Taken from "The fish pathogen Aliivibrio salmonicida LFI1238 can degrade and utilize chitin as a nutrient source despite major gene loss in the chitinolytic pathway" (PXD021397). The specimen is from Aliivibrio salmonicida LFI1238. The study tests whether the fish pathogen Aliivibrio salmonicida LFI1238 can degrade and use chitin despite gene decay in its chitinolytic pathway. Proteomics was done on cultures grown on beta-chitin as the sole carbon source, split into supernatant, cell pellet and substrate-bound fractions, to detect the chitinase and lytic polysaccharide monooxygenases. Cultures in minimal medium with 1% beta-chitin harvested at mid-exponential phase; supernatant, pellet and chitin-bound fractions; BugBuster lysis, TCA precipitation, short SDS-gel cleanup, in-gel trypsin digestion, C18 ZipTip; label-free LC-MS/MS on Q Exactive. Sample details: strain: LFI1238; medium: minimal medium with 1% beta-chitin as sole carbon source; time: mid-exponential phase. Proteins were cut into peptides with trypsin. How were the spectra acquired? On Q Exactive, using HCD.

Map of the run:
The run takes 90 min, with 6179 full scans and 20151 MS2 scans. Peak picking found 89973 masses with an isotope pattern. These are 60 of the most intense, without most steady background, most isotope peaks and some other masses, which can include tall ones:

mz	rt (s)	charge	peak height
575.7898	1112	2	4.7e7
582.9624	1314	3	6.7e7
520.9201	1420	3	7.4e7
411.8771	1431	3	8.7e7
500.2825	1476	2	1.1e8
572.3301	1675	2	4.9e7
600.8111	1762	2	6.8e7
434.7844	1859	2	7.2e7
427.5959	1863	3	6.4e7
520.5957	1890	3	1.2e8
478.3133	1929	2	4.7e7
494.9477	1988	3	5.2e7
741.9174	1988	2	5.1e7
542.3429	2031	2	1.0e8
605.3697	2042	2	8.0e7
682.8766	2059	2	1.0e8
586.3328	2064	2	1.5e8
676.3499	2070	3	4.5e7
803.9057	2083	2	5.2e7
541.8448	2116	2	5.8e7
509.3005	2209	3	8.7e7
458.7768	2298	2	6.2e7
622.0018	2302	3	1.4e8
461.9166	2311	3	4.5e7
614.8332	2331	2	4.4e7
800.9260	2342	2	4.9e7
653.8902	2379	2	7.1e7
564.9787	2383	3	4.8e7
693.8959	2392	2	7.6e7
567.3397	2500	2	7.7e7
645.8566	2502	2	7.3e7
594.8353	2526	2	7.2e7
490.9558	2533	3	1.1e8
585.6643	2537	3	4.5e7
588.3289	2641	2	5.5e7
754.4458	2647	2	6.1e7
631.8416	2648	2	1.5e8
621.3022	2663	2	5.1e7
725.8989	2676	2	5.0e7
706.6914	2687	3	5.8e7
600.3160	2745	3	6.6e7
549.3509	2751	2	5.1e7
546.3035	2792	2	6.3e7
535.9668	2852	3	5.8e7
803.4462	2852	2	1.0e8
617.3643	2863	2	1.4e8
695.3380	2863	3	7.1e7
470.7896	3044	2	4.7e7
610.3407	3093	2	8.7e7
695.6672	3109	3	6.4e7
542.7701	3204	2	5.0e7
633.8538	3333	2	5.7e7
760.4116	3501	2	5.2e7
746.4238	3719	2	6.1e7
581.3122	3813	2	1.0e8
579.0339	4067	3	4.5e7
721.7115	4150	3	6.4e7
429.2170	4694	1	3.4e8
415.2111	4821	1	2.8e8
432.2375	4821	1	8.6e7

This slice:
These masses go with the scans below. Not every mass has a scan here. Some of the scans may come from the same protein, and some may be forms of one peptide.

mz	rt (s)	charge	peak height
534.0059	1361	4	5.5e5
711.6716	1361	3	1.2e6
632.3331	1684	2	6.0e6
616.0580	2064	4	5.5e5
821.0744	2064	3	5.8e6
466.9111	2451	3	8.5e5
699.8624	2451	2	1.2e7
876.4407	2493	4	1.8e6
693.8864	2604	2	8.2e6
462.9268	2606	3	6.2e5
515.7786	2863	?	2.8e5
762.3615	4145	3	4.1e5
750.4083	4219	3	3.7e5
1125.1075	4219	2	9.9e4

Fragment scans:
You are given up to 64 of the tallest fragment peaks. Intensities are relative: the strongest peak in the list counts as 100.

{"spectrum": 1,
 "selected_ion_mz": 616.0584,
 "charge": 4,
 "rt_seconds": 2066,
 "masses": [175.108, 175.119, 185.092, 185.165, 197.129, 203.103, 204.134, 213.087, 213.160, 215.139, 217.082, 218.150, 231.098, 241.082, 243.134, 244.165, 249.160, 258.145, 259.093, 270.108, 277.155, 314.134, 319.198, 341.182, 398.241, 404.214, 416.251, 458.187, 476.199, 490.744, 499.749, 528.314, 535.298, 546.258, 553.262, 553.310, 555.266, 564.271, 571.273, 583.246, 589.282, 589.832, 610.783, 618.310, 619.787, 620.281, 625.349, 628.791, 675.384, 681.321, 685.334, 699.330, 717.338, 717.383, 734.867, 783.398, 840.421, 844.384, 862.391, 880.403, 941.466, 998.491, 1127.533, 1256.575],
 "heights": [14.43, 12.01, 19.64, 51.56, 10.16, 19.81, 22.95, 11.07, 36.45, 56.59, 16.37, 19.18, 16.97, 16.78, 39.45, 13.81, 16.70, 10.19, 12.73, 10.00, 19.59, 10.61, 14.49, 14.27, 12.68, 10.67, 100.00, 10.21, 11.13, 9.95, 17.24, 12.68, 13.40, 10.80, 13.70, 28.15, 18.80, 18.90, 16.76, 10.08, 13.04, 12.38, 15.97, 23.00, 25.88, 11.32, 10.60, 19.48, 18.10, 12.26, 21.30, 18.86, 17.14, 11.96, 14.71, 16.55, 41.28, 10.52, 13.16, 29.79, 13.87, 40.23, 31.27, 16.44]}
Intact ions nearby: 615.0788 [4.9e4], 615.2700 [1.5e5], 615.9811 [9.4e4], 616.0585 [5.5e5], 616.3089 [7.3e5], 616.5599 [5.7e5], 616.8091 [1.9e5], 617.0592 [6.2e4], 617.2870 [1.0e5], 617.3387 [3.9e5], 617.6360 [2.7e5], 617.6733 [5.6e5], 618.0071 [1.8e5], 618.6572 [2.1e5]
Assigned peaks: y2 at 218.150, y3 at 319.198, y4 at 416.251, y5 at 553.310, y5^2+ at 277.155, y7 at 783.398, y8 at 840.421, y9 at 941.466, y10 at 998.491, y10^2+ at 499.749, y11 at 1127.533, y11^2+ at 564.271, y12 at 1256.575, y12^2+ at 628.791, y13^2+ at 685.334, y14^2+ at 734.867, b2 at 203.103, b5 at 476.199, b6 at 589.282, b7 at 717.338, b8 at 880.403, y4-18 at 398.241, y5-18 at 535.298, y10-18^2+ at 490.744, y11-18^2+ at 555.266, y12-18^2+ at 619.787, y12-17^2+ at 620.281, b2-18 at 185.092, b3-18 at 314.134, b5-18 at 458.187, b6-18 at 571.273, b7-18 at 699.330, b8-18 at 862.391, a2 at 175.108, internal LV-28 at 185.165, internal TE-18 at 213.087, internal LV at 213.160, internal LE-28 at 215.139, internal ES at 217.082, internal TE at 231.098, internal EE-18 at 241.082, internal LE at 243.134, internal SGL at 258.145, internal EE at 259.093
Best match: TTESGLQYLVLEEGTGTEHPTAK
P(correct): 0.99
From: Peptidyl-prolyl cis-trans isomerase (fkpA, B6ERX2)

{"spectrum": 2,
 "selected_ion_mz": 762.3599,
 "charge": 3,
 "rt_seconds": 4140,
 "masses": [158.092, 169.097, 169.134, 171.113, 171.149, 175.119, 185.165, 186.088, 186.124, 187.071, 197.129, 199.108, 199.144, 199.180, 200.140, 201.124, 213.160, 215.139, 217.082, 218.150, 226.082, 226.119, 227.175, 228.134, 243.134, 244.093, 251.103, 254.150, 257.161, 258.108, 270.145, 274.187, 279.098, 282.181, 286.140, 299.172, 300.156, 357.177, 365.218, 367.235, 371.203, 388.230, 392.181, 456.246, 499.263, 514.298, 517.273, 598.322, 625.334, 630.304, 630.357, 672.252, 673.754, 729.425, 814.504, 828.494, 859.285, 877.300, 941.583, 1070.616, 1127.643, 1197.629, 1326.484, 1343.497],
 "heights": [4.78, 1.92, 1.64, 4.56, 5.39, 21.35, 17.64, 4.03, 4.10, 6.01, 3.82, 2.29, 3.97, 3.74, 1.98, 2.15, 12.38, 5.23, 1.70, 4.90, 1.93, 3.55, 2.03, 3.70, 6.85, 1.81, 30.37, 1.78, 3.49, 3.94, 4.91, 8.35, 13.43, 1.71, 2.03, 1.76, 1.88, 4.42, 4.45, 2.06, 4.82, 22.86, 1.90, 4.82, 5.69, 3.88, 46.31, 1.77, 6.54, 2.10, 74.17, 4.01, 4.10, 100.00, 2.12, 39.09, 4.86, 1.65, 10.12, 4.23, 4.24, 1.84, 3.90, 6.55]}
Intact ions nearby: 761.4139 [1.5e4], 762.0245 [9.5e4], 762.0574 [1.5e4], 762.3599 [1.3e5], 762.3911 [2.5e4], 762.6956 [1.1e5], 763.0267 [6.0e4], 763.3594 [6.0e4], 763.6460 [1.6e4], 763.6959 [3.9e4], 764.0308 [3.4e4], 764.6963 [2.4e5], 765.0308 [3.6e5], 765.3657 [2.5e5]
Assigned peaks: none
Best match: not identified

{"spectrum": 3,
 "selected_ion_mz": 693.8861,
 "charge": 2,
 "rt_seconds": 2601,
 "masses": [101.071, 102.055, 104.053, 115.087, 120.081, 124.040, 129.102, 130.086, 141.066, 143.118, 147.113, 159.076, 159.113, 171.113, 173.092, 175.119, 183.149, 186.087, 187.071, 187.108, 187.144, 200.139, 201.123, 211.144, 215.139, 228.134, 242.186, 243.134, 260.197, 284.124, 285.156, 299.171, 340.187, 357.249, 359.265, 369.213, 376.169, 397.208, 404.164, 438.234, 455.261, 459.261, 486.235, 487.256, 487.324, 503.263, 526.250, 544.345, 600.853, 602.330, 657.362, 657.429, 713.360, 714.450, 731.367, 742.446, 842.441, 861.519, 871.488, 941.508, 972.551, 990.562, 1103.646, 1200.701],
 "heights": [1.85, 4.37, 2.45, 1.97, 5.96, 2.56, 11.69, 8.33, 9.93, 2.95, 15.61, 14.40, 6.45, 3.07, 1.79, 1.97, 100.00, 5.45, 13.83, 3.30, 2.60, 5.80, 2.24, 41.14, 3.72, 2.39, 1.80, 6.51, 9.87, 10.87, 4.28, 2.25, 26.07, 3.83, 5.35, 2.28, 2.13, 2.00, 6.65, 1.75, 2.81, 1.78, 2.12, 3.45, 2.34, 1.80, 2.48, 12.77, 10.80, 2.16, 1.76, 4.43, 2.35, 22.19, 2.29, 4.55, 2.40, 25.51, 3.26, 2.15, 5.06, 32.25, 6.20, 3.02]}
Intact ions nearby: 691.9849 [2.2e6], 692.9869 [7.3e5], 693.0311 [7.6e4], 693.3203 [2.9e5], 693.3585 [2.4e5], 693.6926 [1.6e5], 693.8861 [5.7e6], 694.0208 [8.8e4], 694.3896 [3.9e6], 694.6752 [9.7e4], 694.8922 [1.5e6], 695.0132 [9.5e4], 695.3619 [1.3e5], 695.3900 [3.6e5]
Assigned peaks: y1 at 147.113, y2 at 260.197, y3 at 359.265, y4 at 487.324, y5 at 544.345, y6 at 657.429, y7 at 714.450, y8 at 861.519, y9 at 990.562, y10 at 1103.646, y11 at 1200.701, y11^2+ at 600.853, b2 at 187.071, b3 at 284.124, b4 at 397.208, b5 at 526.250, y1-18 at 129.102, y1-17 at 130.086, y2-18 at 242.186, y9-18 at 972.551, a2 at 159.076, a4 at 369.213, internal GL-28 at 143.118, internal GL at 171.113, internal PI-28 at 183.149, internal GQ at 186.087, internal QV-28 at 200.139, internal PI at 211.144, internal IE-28 at 215.139, internal QV at 228.134, internal IE at 243.134, internal GQV at 285.156, internal LGQ at 299.171, internal EPI at 340.187, internal PIEF at 487.256, internal PIEFGL at 657.362, imm. Q at 101.071, imm. E at 102.055, imm. F at 120.081
Best match: GEPIEFGLGQVIK
P(correct): 0.99
From: Peptidyl-prolyl cis-trans isomerase (fkpA, B6ERX2)

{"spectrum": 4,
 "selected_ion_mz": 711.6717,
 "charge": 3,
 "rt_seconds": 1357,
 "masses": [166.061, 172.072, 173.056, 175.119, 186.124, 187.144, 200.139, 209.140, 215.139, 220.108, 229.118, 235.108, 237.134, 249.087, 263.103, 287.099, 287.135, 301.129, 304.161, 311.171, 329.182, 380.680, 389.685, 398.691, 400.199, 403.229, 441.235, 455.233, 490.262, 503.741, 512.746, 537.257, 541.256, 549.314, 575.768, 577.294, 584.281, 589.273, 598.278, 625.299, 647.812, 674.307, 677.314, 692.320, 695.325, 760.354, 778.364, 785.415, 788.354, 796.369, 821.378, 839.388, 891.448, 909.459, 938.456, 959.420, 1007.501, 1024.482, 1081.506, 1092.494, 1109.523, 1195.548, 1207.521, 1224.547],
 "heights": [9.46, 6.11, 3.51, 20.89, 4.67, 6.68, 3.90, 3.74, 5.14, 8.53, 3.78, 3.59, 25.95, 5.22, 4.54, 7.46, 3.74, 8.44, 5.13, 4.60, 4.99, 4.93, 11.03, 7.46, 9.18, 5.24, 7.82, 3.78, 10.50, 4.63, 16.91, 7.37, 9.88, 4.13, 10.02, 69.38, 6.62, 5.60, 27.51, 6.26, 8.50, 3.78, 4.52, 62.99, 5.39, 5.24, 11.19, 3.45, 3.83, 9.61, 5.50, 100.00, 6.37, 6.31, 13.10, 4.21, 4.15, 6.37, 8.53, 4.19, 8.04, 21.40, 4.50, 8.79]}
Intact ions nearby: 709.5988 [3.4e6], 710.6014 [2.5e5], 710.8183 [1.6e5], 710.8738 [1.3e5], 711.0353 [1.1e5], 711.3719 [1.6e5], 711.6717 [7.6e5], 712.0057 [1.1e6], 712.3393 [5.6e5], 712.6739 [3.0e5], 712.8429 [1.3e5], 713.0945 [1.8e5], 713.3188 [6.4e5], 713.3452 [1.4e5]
Assigned peaks: y1 at 175.119, y2 at 304.161, y3 at 403.229, y4 at 490.262, y5 at 577.294, y6 at 692.320, y7 at 839.388, y8 at 938.456, y10 at 1109.523, y11 at 1224.547, b2 at 237.134, b3 at 400.199, b4 at 537.257, b6 at 695.325, b7 at 796.369, b7^2+ at 398.691, b8 at 909.459, b8^2+ at 455.233, b9 at 1024.482, b9^2+ at 512.746, b10 at 1081.506, b10^2+ at 541.256, b11 at 1195.548, b11^2+ at 598.278, b12^2+ at 647.812, y2-17 at 287.135, y6-18 at 674.307, y7-18 at 821.378, y10-17 at 1092.494, y11-17 at 1207.521, b6-18 at 677.314, b7-18 at 778.364, b7-18^2+ at 389.685, b8-18 at 891.448, b9-18^2+ at 503.741, b11-18^2+ at 589.273, a2 at 209.140, internal GN at 172.072, internal DG at 173.056, internal TI-28 at 187.144, internal TI at 215.139, internal ID at 229.118, internal FD-28 at 235.108, internal FD at 263.103, internal DGN at 287.099, internal HY at 301.129
Best match: VHYHGTTIDGNVFDSSVER
P(correct): 0.99
From: Peptidyl-prolyl cis-trans isomerase (fkpA, B6ERX2)

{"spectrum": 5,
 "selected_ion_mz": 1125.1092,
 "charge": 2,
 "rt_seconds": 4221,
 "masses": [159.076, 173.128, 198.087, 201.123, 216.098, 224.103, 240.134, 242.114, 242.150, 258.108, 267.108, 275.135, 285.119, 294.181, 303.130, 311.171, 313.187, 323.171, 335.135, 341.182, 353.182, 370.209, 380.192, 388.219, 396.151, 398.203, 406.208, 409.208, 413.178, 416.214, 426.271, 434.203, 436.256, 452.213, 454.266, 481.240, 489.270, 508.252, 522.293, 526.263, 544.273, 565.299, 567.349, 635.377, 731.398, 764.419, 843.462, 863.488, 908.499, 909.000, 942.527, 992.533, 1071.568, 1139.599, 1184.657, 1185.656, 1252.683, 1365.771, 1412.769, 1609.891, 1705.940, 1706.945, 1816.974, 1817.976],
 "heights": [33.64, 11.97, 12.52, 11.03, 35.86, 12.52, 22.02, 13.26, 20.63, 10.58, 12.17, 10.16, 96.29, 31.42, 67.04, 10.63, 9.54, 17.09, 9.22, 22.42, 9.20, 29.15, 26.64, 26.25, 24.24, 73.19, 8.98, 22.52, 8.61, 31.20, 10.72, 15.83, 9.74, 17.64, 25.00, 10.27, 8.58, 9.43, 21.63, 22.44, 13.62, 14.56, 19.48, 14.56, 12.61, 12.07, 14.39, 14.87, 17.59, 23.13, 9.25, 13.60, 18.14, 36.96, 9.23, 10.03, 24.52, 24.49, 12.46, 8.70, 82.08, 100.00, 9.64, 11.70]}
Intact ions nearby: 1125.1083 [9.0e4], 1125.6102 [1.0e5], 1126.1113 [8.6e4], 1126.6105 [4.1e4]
Assigned peaks: y2 at 294.181, y3 at 409.208, y4 at 522.293, y5 at 635.377, y6 at 764.419, y7 at 863.488, y8 at 992.533, y9 at 1139.599, y10 at 1252.683, y11 at 1365.771, y15 at 1705.940, b2 at 159.076, b3 at 216.098, b4 at 303.130, b5 at 416.214, b6 at 544.273, y16-17 at 1816.974, y16-18^2+ at 908.499, b3-18 at 198.087, b4-18 at 285.119, b5-18 at 398.203, b6-18 at 526.263, a4 at 275.135, a5 at 388.219, internal SI-28 at 173.128, internal SI at 201.123, internal PGS-18 at 224.103, internal PGS at 242.114, internal IQ at 242.150, internal PGSV at 341.182, internal PGSVL at 454.266, internal IFEV at 489.270, internal PGSVLI at 567.349, y16-18^2+ isotope at 909.000, y15 isotope at 1706.945, y16-17 isotope at 1817.976
Best match: SAGSIQPGSVLIFEVELLDFK
P(correct): 0.99
From: Peptidyl-prolyl cis-trans isomerase (fkpA, B6ERX2)

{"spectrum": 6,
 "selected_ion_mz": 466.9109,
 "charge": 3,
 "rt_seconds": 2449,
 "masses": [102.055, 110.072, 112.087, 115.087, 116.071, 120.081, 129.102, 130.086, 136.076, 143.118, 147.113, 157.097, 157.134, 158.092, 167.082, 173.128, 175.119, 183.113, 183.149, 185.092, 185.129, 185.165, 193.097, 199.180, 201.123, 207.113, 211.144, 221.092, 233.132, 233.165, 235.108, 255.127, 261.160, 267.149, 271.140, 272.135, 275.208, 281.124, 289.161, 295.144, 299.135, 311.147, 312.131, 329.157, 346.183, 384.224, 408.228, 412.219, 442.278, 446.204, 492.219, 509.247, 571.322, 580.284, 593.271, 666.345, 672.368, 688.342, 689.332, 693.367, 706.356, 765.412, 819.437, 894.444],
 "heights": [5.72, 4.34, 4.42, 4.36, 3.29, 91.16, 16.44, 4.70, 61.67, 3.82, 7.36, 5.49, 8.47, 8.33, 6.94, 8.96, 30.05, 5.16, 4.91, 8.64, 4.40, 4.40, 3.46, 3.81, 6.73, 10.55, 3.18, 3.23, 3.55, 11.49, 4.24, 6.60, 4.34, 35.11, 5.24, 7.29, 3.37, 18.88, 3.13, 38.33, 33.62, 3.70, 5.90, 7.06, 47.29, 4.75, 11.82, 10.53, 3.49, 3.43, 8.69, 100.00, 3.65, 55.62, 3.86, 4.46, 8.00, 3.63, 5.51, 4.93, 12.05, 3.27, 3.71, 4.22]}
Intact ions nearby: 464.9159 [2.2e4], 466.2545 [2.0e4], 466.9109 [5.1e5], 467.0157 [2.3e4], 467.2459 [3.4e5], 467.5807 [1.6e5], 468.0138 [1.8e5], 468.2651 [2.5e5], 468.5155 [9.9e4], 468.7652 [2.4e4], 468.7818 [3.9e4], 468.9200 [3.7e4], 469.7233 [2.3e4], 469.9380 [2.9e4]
Assigned peaks: y1 at 175.119, y2 at 289.161, y3 at 346.183, y4 at 509.247, y4^2+ at 255.127, y5 at 580.284, y6 at 693.367, y8 at 894.444, b2 at 295.144, b3 at 408.228, b6 at 706.356, b7 at 819.437, y1-17 at 158.092, y2-17 at 272.135, y3-17 at 329.157, y4-17 at 492.219, b6-18 at 688.342, b6-17 at 689.332, a2 at 267.149, internal PS-28 at 157.097, internal LA-28 at 157.134, internal PS-18 at 167.082, internal IP-28 at 183.149, internal PS at 185.092, internal LA at 185.129, internal YG-28 at 193.097, internal AY-28 at 207.113, internal IP at 211.144, internal YG at 221.092, internal FI-28 at 233.165, internal AY at 235.108, internal FI at 261.160, internal PSN-18 at 281.124, internal PSN at 299.135, internal IPSN at 412.219, imm. R-17 at 112.087, imm. F at 120.081, imm. Y at 136.076
Best match: FFIPSNLAYGNR
P(correct): 0.99
From: Peptidyl-prolyl cis-trans isomerase (fkpA, B6ERX2)

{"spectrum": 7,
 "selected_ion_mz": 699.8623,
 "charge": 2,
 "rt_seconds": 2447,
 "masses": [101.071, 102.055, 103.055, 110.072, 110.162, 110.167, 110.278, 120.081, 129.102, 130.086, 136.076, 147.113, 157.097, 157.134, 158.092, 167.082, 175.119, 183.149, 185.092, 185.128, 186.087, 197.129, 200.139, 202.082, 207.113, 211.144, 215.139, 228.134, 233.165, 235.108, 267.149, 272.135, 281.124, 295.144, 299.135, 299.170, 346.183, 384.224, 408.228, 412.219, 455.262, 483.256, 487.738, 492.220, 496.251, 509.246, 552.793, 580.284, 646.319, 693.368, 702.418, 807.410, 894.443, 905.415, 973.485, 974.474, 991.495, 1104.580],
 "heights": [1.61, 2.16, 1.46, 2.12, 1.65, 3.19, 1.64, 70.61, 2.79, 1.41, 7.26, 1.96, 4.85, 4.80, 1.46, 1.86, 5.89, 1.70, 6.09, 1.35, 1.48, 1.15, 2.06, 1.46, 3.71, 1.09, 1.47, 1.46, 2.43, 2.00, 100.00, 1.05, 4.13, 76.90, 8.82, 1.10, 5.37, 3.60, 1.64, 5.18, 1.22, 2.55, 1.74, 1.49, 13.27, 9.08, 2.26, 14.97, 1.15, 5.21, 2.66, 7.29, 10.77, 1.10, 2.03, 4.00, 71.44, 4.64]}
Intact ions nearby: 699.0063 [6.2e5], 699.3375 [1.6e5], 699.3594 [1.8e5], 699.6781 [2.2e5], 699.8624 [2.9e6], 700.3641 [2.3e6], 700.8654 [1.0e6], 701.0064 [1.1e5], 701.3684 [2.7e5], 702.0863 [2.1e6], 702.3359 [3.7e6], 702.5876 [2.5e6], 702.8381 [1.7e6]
Same neutral mass as scan 6, at another charge and at about the same time. Shared peaks include that scan's b2, b3, y1, y3, y4, y5, y6 and y8.
Assigned peaks: y1 at 175.119, y3 at 346.183, y4 at 509.246, y5 at 580.284, y6 at 693.368, y7 at 807.410, y8 at 894.443, y9 at 991.495, y9^2+ at 496.251, y10 at 1104.580, y10^2+ at 552.793, b2 at 295.144, b3 at 408.228, y1-17 at 158.092, y2-17 at 272.135, y4-17 at 492.220, y9-18 at 973.485, y9-17 at 974.474, y9-17^2+ at 487.738, a2 at 267.149, internal PS-28 at 157.097, internal LA-28 at 157.134, internal PS-18 at 167.082, internal IP-28 at 183.149, internal PS at 185.092, internal LA at 185.128, internal NL-28 at 200.139, internal SN at 202.082, internal AY-28 at 207.113, internal IP at 211.144, internal NL at 228.134, internal AY at 235.108, internal PSN-18 at 281.124, internal PSN at 299.135, internal NLA at 299.170, internal IPSN at 412.219, internal PSNLA at 483.256, internal PSNLAY at 646.319, imm. F at 120.081, imm. Y at 136.076
Best match: FFIPSNLAYGNR
P(correct): 0.99
From: Peptidyl-prolyl cis-trans isomerase (fkpA, B6ERX2)

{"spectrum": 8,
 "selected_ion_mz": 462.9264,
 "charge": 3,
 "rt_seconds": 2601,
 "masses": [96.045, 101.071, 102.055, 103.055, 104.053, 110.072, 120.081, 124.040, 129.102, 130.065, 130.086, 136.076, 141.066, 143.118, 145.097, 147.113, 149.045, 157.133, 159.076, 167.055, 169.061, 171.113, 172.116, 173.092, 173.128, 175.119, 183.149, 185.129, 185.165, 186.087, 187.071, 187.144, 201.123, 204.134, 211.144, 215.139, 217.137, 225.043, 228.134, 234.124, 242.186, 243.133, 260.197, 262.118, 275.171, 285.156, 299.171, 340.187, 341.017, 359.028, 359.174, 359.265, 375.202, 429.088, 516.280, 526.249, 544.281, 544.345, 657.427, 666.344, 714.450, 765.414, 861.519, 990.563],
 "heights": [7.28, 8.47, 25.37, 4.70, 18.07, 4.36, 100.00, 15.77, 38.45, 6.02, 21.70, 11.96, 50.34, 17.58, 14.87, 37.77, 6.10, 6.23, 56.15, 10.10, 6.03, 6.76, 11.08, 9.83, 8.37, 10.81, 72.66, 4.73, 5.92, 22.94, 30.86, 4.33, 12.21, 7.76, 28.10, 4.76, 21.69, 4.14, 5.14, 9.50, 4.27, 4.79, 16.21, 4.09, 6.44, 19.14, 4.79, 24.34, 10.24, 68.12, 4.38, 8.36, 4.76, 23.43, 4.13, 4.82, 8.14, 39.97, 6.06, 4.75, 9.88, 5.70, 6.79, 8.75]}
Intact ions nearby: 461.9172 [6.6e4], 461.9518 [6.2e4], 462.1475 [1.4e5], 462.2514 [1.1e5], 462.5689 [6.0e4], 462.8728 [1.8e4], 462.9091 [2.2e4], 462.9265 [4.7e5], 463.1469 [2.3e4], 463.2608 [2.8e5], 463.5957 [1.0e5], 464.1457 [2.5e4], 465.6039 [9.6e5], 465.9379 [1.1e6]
Same neutral mass as scan 3, at another charge and at about the same time. Shared peaks include scan 3's y1, y2, y3, y5, y6, y7, y8 and y9.
Assigned peaks: y1 at 147.113, y2 at 260.197, y3 at 359.265, y5 at 544.345, y6 at 657.427, y7 at 714.450, y8 at 861.519, y9 at 990.563, b2 at 187.071, b5 at 526.249, y1-18 at 129.102, y1-17 at 130.086, y2-18 at 242.186, b2-18 at 169.061, a2 at 159.076, internal GLG at 228.134, internal GQV at 285.156, internal LGQ at 299.171, internal EPI at 340.187, internal FGLG at 375.202, imm. Q at 101.071, imm. E at 102.055, imm. F at 120.081
Best match: GEPIEFGLGQVIK
P(correct): 0.99
From: Peptidyl-prolyl cis-trans isomerase (fkpA, B6ERX2)

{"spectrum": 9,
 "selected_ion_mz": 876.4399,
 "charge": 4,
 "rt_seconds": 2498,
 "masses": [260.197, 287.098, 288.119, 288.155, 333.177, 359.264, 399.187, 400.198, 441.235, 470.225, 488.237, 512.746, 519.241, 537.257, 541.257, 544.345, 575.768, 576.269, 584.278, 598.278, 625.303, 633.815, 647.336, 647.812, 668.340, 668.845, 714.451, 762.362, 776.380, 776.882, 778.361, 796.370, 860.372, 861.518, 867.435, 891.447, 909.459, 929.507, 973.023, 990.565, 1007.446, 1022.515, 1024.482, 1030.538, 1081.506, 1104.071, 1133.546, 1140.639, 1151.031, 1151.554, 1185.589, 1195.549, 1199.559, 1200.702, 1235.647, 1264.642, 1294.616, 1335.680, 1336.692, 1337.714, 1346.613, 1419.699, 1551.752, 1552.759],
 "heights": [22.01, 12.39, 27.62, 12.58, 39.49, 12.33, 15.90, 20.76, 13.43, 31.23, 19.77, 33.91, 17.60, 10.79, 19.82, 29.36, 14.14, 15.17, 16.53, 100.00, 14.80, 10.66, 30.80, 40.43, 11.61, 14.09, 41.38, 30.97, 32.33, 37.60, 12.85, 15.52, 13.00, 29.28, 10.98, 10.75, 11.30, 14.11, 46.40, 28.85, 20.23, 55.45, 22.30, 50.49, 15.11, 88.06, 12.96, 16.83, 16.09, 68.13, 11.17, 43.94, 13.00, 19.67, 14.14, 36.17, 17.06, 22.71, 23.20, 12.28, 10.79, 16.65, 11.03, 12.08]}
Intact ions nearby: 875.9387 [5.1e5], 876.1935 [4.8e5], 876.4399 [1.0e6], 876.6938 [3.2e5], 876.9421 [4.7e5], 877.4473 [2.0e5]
Assigned peaks: y2 at 260.197, y3 at 359.264, y5 at 544.345, y7 at 714.451, y8 at 861.518, y9 at 990.565, y11 at 1200.702, y17^2+ at 929.507, y18^2+ at 973.023, y19^2+ at 1030.538, y20^2+ at 1104.071, b3 at 400.198, b4 at 537.257, b7 at 796.370, b8 at 909.459, b9 at 1024.482, b9^2+ at 512.746, b10 at 1081.506, b10^2+ at 541.257, b11 at 1195.549, b11^2+ at 598.278, b11^3+ at 399.187, b12 at 1294.616, b12^2+ at 647.812, b21^2+ at 1151.031, b22^2+ at 1199.559, b4-18 at 519.241, b5-18 at 576.269, b7-18 at 778.361, b8-18 at 891.447, internal DGN at 287.098
Best match: VHYHGTTIDGNVFDSSVERGEPIEFGLGQVIK as its M+2 isotope
P(correct): 0.98
From: Peptidyl-prolyl cis-trans isomerase (fkpA, B6ERX2)

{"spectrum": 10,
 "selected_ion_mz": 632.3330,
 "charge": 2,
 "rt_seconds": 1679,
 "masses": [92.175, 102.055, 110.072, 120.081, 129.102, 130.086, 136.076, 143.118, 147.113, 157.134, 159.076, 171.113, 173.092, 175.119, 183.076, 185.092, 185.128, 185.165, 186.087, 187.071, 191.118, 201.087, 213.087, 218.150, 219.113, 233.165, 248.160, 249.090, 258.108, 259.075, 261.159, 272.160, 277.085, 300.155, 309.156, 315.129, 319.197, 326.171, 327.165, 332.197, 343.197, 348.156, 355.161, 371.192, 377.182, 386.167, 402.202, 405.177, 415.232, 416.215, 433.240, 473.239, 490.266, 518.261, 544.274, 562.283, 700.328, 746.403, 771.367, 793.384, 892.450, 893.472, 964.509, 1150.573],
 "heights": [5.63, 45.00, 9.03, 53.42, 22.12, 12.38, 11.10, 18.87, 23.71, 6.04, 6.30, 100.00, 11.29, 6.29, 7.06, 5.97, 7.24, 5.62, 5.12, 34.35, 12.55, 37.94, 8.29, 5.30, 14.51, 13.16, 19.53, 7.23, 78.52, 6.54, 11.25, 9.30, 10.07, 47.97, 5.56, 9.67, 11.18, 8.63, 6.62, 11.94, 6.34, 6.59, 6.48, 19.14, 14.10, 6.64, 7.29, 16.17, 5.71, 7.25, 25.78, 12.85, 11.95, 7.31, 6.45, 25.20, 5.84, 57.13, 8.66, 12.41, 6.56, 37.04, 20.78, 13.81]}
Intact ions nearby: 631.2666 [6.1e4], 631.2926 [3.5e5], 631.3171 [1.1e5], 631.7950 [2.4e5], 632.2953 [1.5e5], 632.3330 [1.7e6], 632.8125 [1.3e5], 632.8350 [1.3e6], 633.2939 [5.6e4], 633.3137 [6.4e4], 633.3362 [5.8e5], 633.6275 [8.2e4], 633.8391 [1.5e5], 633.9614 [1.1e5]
Assigned peaks: y1 at 147.113, y2 at 248.160, y3 at 319.197, y4 at 433.240, y5 at 562.283, y7 at 746.403, y8 at 893.472, y9 at 964.509, y11 at 1150.573, b2 at 171.113, b3 at 300.155, b4 at 371.192, b5 at 518.261, y1-18 at 129.102, y1-17 at 130.086, y4-18 at 415.232, y4-17 at 416.215, y5-18 at 544.274, a2 at 143.118, a3 at 272.160, a4 at 343.197, a5 at 490.266, internal LA-28 at 157.134, internal GE-28 at 159.076, internal AT at 173.092, internal EA-18 at 183.076, internal LA at 185.128, internal NA at 186.087, internal GE at 187.071, internal AF-28 at 191.118, internal EA at 201.087, internal AF at 219.113, internal FL-28 at 233.165, internal GEA at 258.108, internal FL at 261.159, internal AEN at 315.129, internal AFL at 332.197, internal EAF at 348.156, internal AENA at 386.167, internal GEAF at 405.177, imm. E at 102.055, imm. F at 120.081
Best match: IGEAFLAENATK
P(correct): 0.99
From: Peptidyl-prolyl cis-trans isomerase (fkpA, B6ERX2)

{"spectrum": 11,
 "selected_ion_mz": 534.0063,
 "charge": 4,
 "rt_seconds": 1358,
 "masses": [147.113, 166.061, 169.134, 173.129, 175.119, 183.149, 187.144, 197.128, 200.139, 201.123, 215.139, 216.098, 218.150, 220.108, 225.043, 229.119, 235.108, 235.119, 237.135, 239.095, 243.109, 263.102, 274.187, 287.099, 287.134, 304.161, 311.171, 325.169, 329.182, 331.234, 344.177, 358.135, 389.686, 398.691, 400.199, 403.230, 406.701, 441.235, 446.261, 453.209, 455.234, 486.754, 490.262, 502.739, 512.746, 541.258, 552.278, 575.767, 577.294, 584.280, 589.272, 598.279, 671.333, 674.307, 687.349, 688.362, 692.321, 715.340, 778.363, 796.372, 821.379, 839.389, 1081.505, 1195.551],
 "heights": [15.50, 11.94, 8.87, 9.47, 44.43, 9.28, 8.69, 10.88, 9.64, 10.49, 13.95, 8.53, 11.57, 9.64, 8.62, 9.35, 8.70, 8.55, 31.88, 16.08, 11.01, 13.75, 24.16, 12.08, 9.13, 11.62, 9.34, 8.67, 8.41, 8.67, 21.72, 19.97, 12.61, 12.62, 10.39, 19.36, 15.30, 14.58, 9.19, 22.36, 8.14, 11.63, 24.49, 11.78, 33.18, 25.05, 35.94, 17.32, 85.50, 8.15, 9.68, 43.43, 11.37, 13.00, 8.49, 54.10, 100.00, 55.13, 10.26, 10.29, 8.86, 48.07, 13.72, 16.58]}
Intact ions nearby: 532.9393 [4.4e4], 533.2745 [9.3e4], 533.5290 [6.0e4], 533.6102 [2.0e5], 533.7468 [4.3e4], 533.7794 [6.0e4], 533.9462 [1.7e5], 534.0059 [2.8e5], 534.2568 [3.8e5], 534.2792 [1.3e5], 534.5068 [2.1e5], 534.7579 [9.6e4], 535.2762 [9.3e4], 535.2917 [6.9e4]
Same neutral mass as scan 4, in a different charge state and at about the same time. Recurring here: that scan's b11^2+, y1, y2, y3, y4, y5, y6 and y7.
Assigned peaks: y1 at 175.119, y2 at 304.161, y3 at 403.230, y4 at 490.262, y5 at 577.294, y6 at 692.321, y7 at 839.389, b2 at 237.135, b3 at 400.199, b7 at 796.372, b7^2+ at 398.691, b8^2+ at 455.234, b9^2+ at 512.746, b10 at 1081.505, b10^2+ at 541.258, b11 at 1195.551, b11^2+ at 598.279, y2-17 at 287.134, y6-18 at 674.307, y7-18 at 821.379, b7-18 at 778.363, b7-18^2+ at 389.686, b11-18^2+ at 589.272, internal TI-28 at 187.144, internal TI-18 at 197.128, internal ID-28 at 201.123, internal TI at 215.139, internal ID at 229.119, internal FD-28 at 235.108, internal FD at 263.102, internal DGN at 287.099
Best match: VHYHGTTIDGNVFDSSVER
P(correct): 0.99
From: Peptidyl-prolyl cis-trans isomerase (fkpA, B6ERX2)

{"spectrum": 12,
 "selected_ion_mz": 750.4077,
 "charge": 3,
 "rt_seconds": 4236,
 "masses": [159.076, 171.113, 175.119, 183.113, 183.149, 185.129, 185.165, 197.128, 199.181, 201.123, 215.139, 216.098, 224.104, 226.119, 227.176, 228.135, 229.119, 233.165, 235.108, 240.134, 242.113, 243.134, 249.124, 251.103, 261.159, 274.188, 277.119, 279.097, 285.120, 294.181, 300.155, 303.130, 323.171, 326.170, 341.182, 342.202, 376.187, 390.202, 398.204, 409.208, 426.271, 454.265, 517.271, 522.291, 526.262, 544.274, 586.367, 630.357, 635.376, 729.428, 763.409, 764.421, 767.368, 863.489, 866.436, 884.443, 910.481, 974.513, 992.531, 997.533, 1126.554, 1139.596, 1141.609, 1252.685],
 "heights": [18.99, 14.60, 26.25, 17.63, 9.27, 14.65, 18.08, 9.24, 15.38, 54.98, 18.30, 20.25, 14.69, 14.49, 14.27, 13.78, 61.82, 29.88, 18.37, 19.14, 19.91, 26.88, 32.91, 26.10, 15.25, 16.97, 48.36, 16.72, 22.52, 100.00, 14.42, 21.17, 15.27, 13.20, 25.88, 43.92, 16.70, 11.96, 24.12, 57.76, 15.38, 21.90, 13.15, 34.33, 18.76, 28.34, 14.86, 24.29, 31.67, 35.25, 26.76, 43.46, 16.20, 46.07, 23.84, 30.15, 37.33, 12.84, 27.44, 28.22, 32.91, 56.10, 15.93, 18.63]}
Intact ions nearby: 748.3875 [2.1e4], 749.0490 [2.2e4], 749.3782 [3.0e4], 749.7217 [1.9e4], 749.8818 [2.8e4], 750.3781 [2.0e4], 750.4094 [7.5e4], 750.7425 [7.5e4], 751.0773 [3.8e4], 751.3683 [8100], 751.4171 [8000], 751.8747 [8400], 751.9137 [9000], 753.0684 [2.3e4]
The same neutral mass as scan 5, in a different charge state and at about the same time. Recurring here: scan 5's y3, y4, y5, y6, y7, y8, y9 and y10.
Assigned peaks: y2 at 294.181, y3 at 409.208, y4 at 522.291, y5 at 635.376, y6 at 764.421, y7 at 863.489, y8 at 992.531, y9 at 1139.596, y10 at 1252.685, b2 at 159.076, b3 at 216.098, b4 at 303.130, b6 at 544.274, b10 at 884.443, b11 at 997.533, y8-18 at 974.513, b4-18 at 285.120, b5-18 at 398.204, b6-18 at 526.262, b9-18 at 767.368, b10-18 at 866.436, internal SI-18 at 183.113, internal LI-28 at 199.181, internal SI at 201.123, internal EL-28 at 215.139, internal PGS-18 at 224.104, internal QP at 226.119, internal LI at 227.176, internal EV at 229.119, internal IF-28 at 233.165, internal PGS at 242.113, internal EL at 243.134, internal FE-28 at 249.124, internal IF at 261.159, internal FE at 277.119, internal PGSV at 341.182, internal VEL at 342.202, internal FEV at 376.187, internal IFE at 390.202, internal PGSVL at 454.265
Best match: SAGSIQPGSVLIFEVELLDFK
P(correct): 0.99
From: Peptidyl-prolyl cis-trans isomerase (fkpA, B6ERX2)

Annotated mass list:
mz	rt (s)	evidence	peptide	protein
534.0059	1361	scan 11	VHYHGTTIDGNVFDSSVER	fkpA
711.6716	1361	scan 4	VHYHGTTIDGNVFDSSVER	fkpA
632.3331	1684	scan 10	IGEAFLAENATK	fkpA
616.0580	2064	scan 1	TTESGLQYLVLEEGTGTEHPTAK	fkpA
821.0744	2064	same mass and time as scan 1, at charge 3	TTESGLQYLVLEEGTGTEHPTAK	fkpA
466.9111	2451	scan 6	FFIPSNLAYGNR	fkpA
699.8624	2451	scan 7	FFIPSNLAYGNR	fkpA
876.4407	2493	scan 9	VHYHGTTIDGNVFDSSVERGEPIEFGLGQVIK as its M+2 isotope	fkpA
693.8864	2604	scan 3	GEPIEFGLGQVIK	fkpA
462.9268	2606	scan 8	GEPIEFGLGQVIK	fkpA
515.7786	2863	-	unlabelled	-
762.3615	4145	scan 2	unlabelled	-
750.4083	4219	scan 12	SAGSIQPGSVLIFEVELLDFK	fkpA
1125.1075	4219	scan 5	SAGSIQPGSVLIFEVELLDFK	fkpA

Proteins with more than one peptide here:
- Scans 1, 3, 4, 5, 6, 7, 8, 9, 10, 11 and 12: 7 peptides of Peptidyl-prolyl cis-trans isomerase (fkpA, B6ERX2). These scans cover residues 34-45, 50-72, 77-108 and 125-157 of its 157 residues.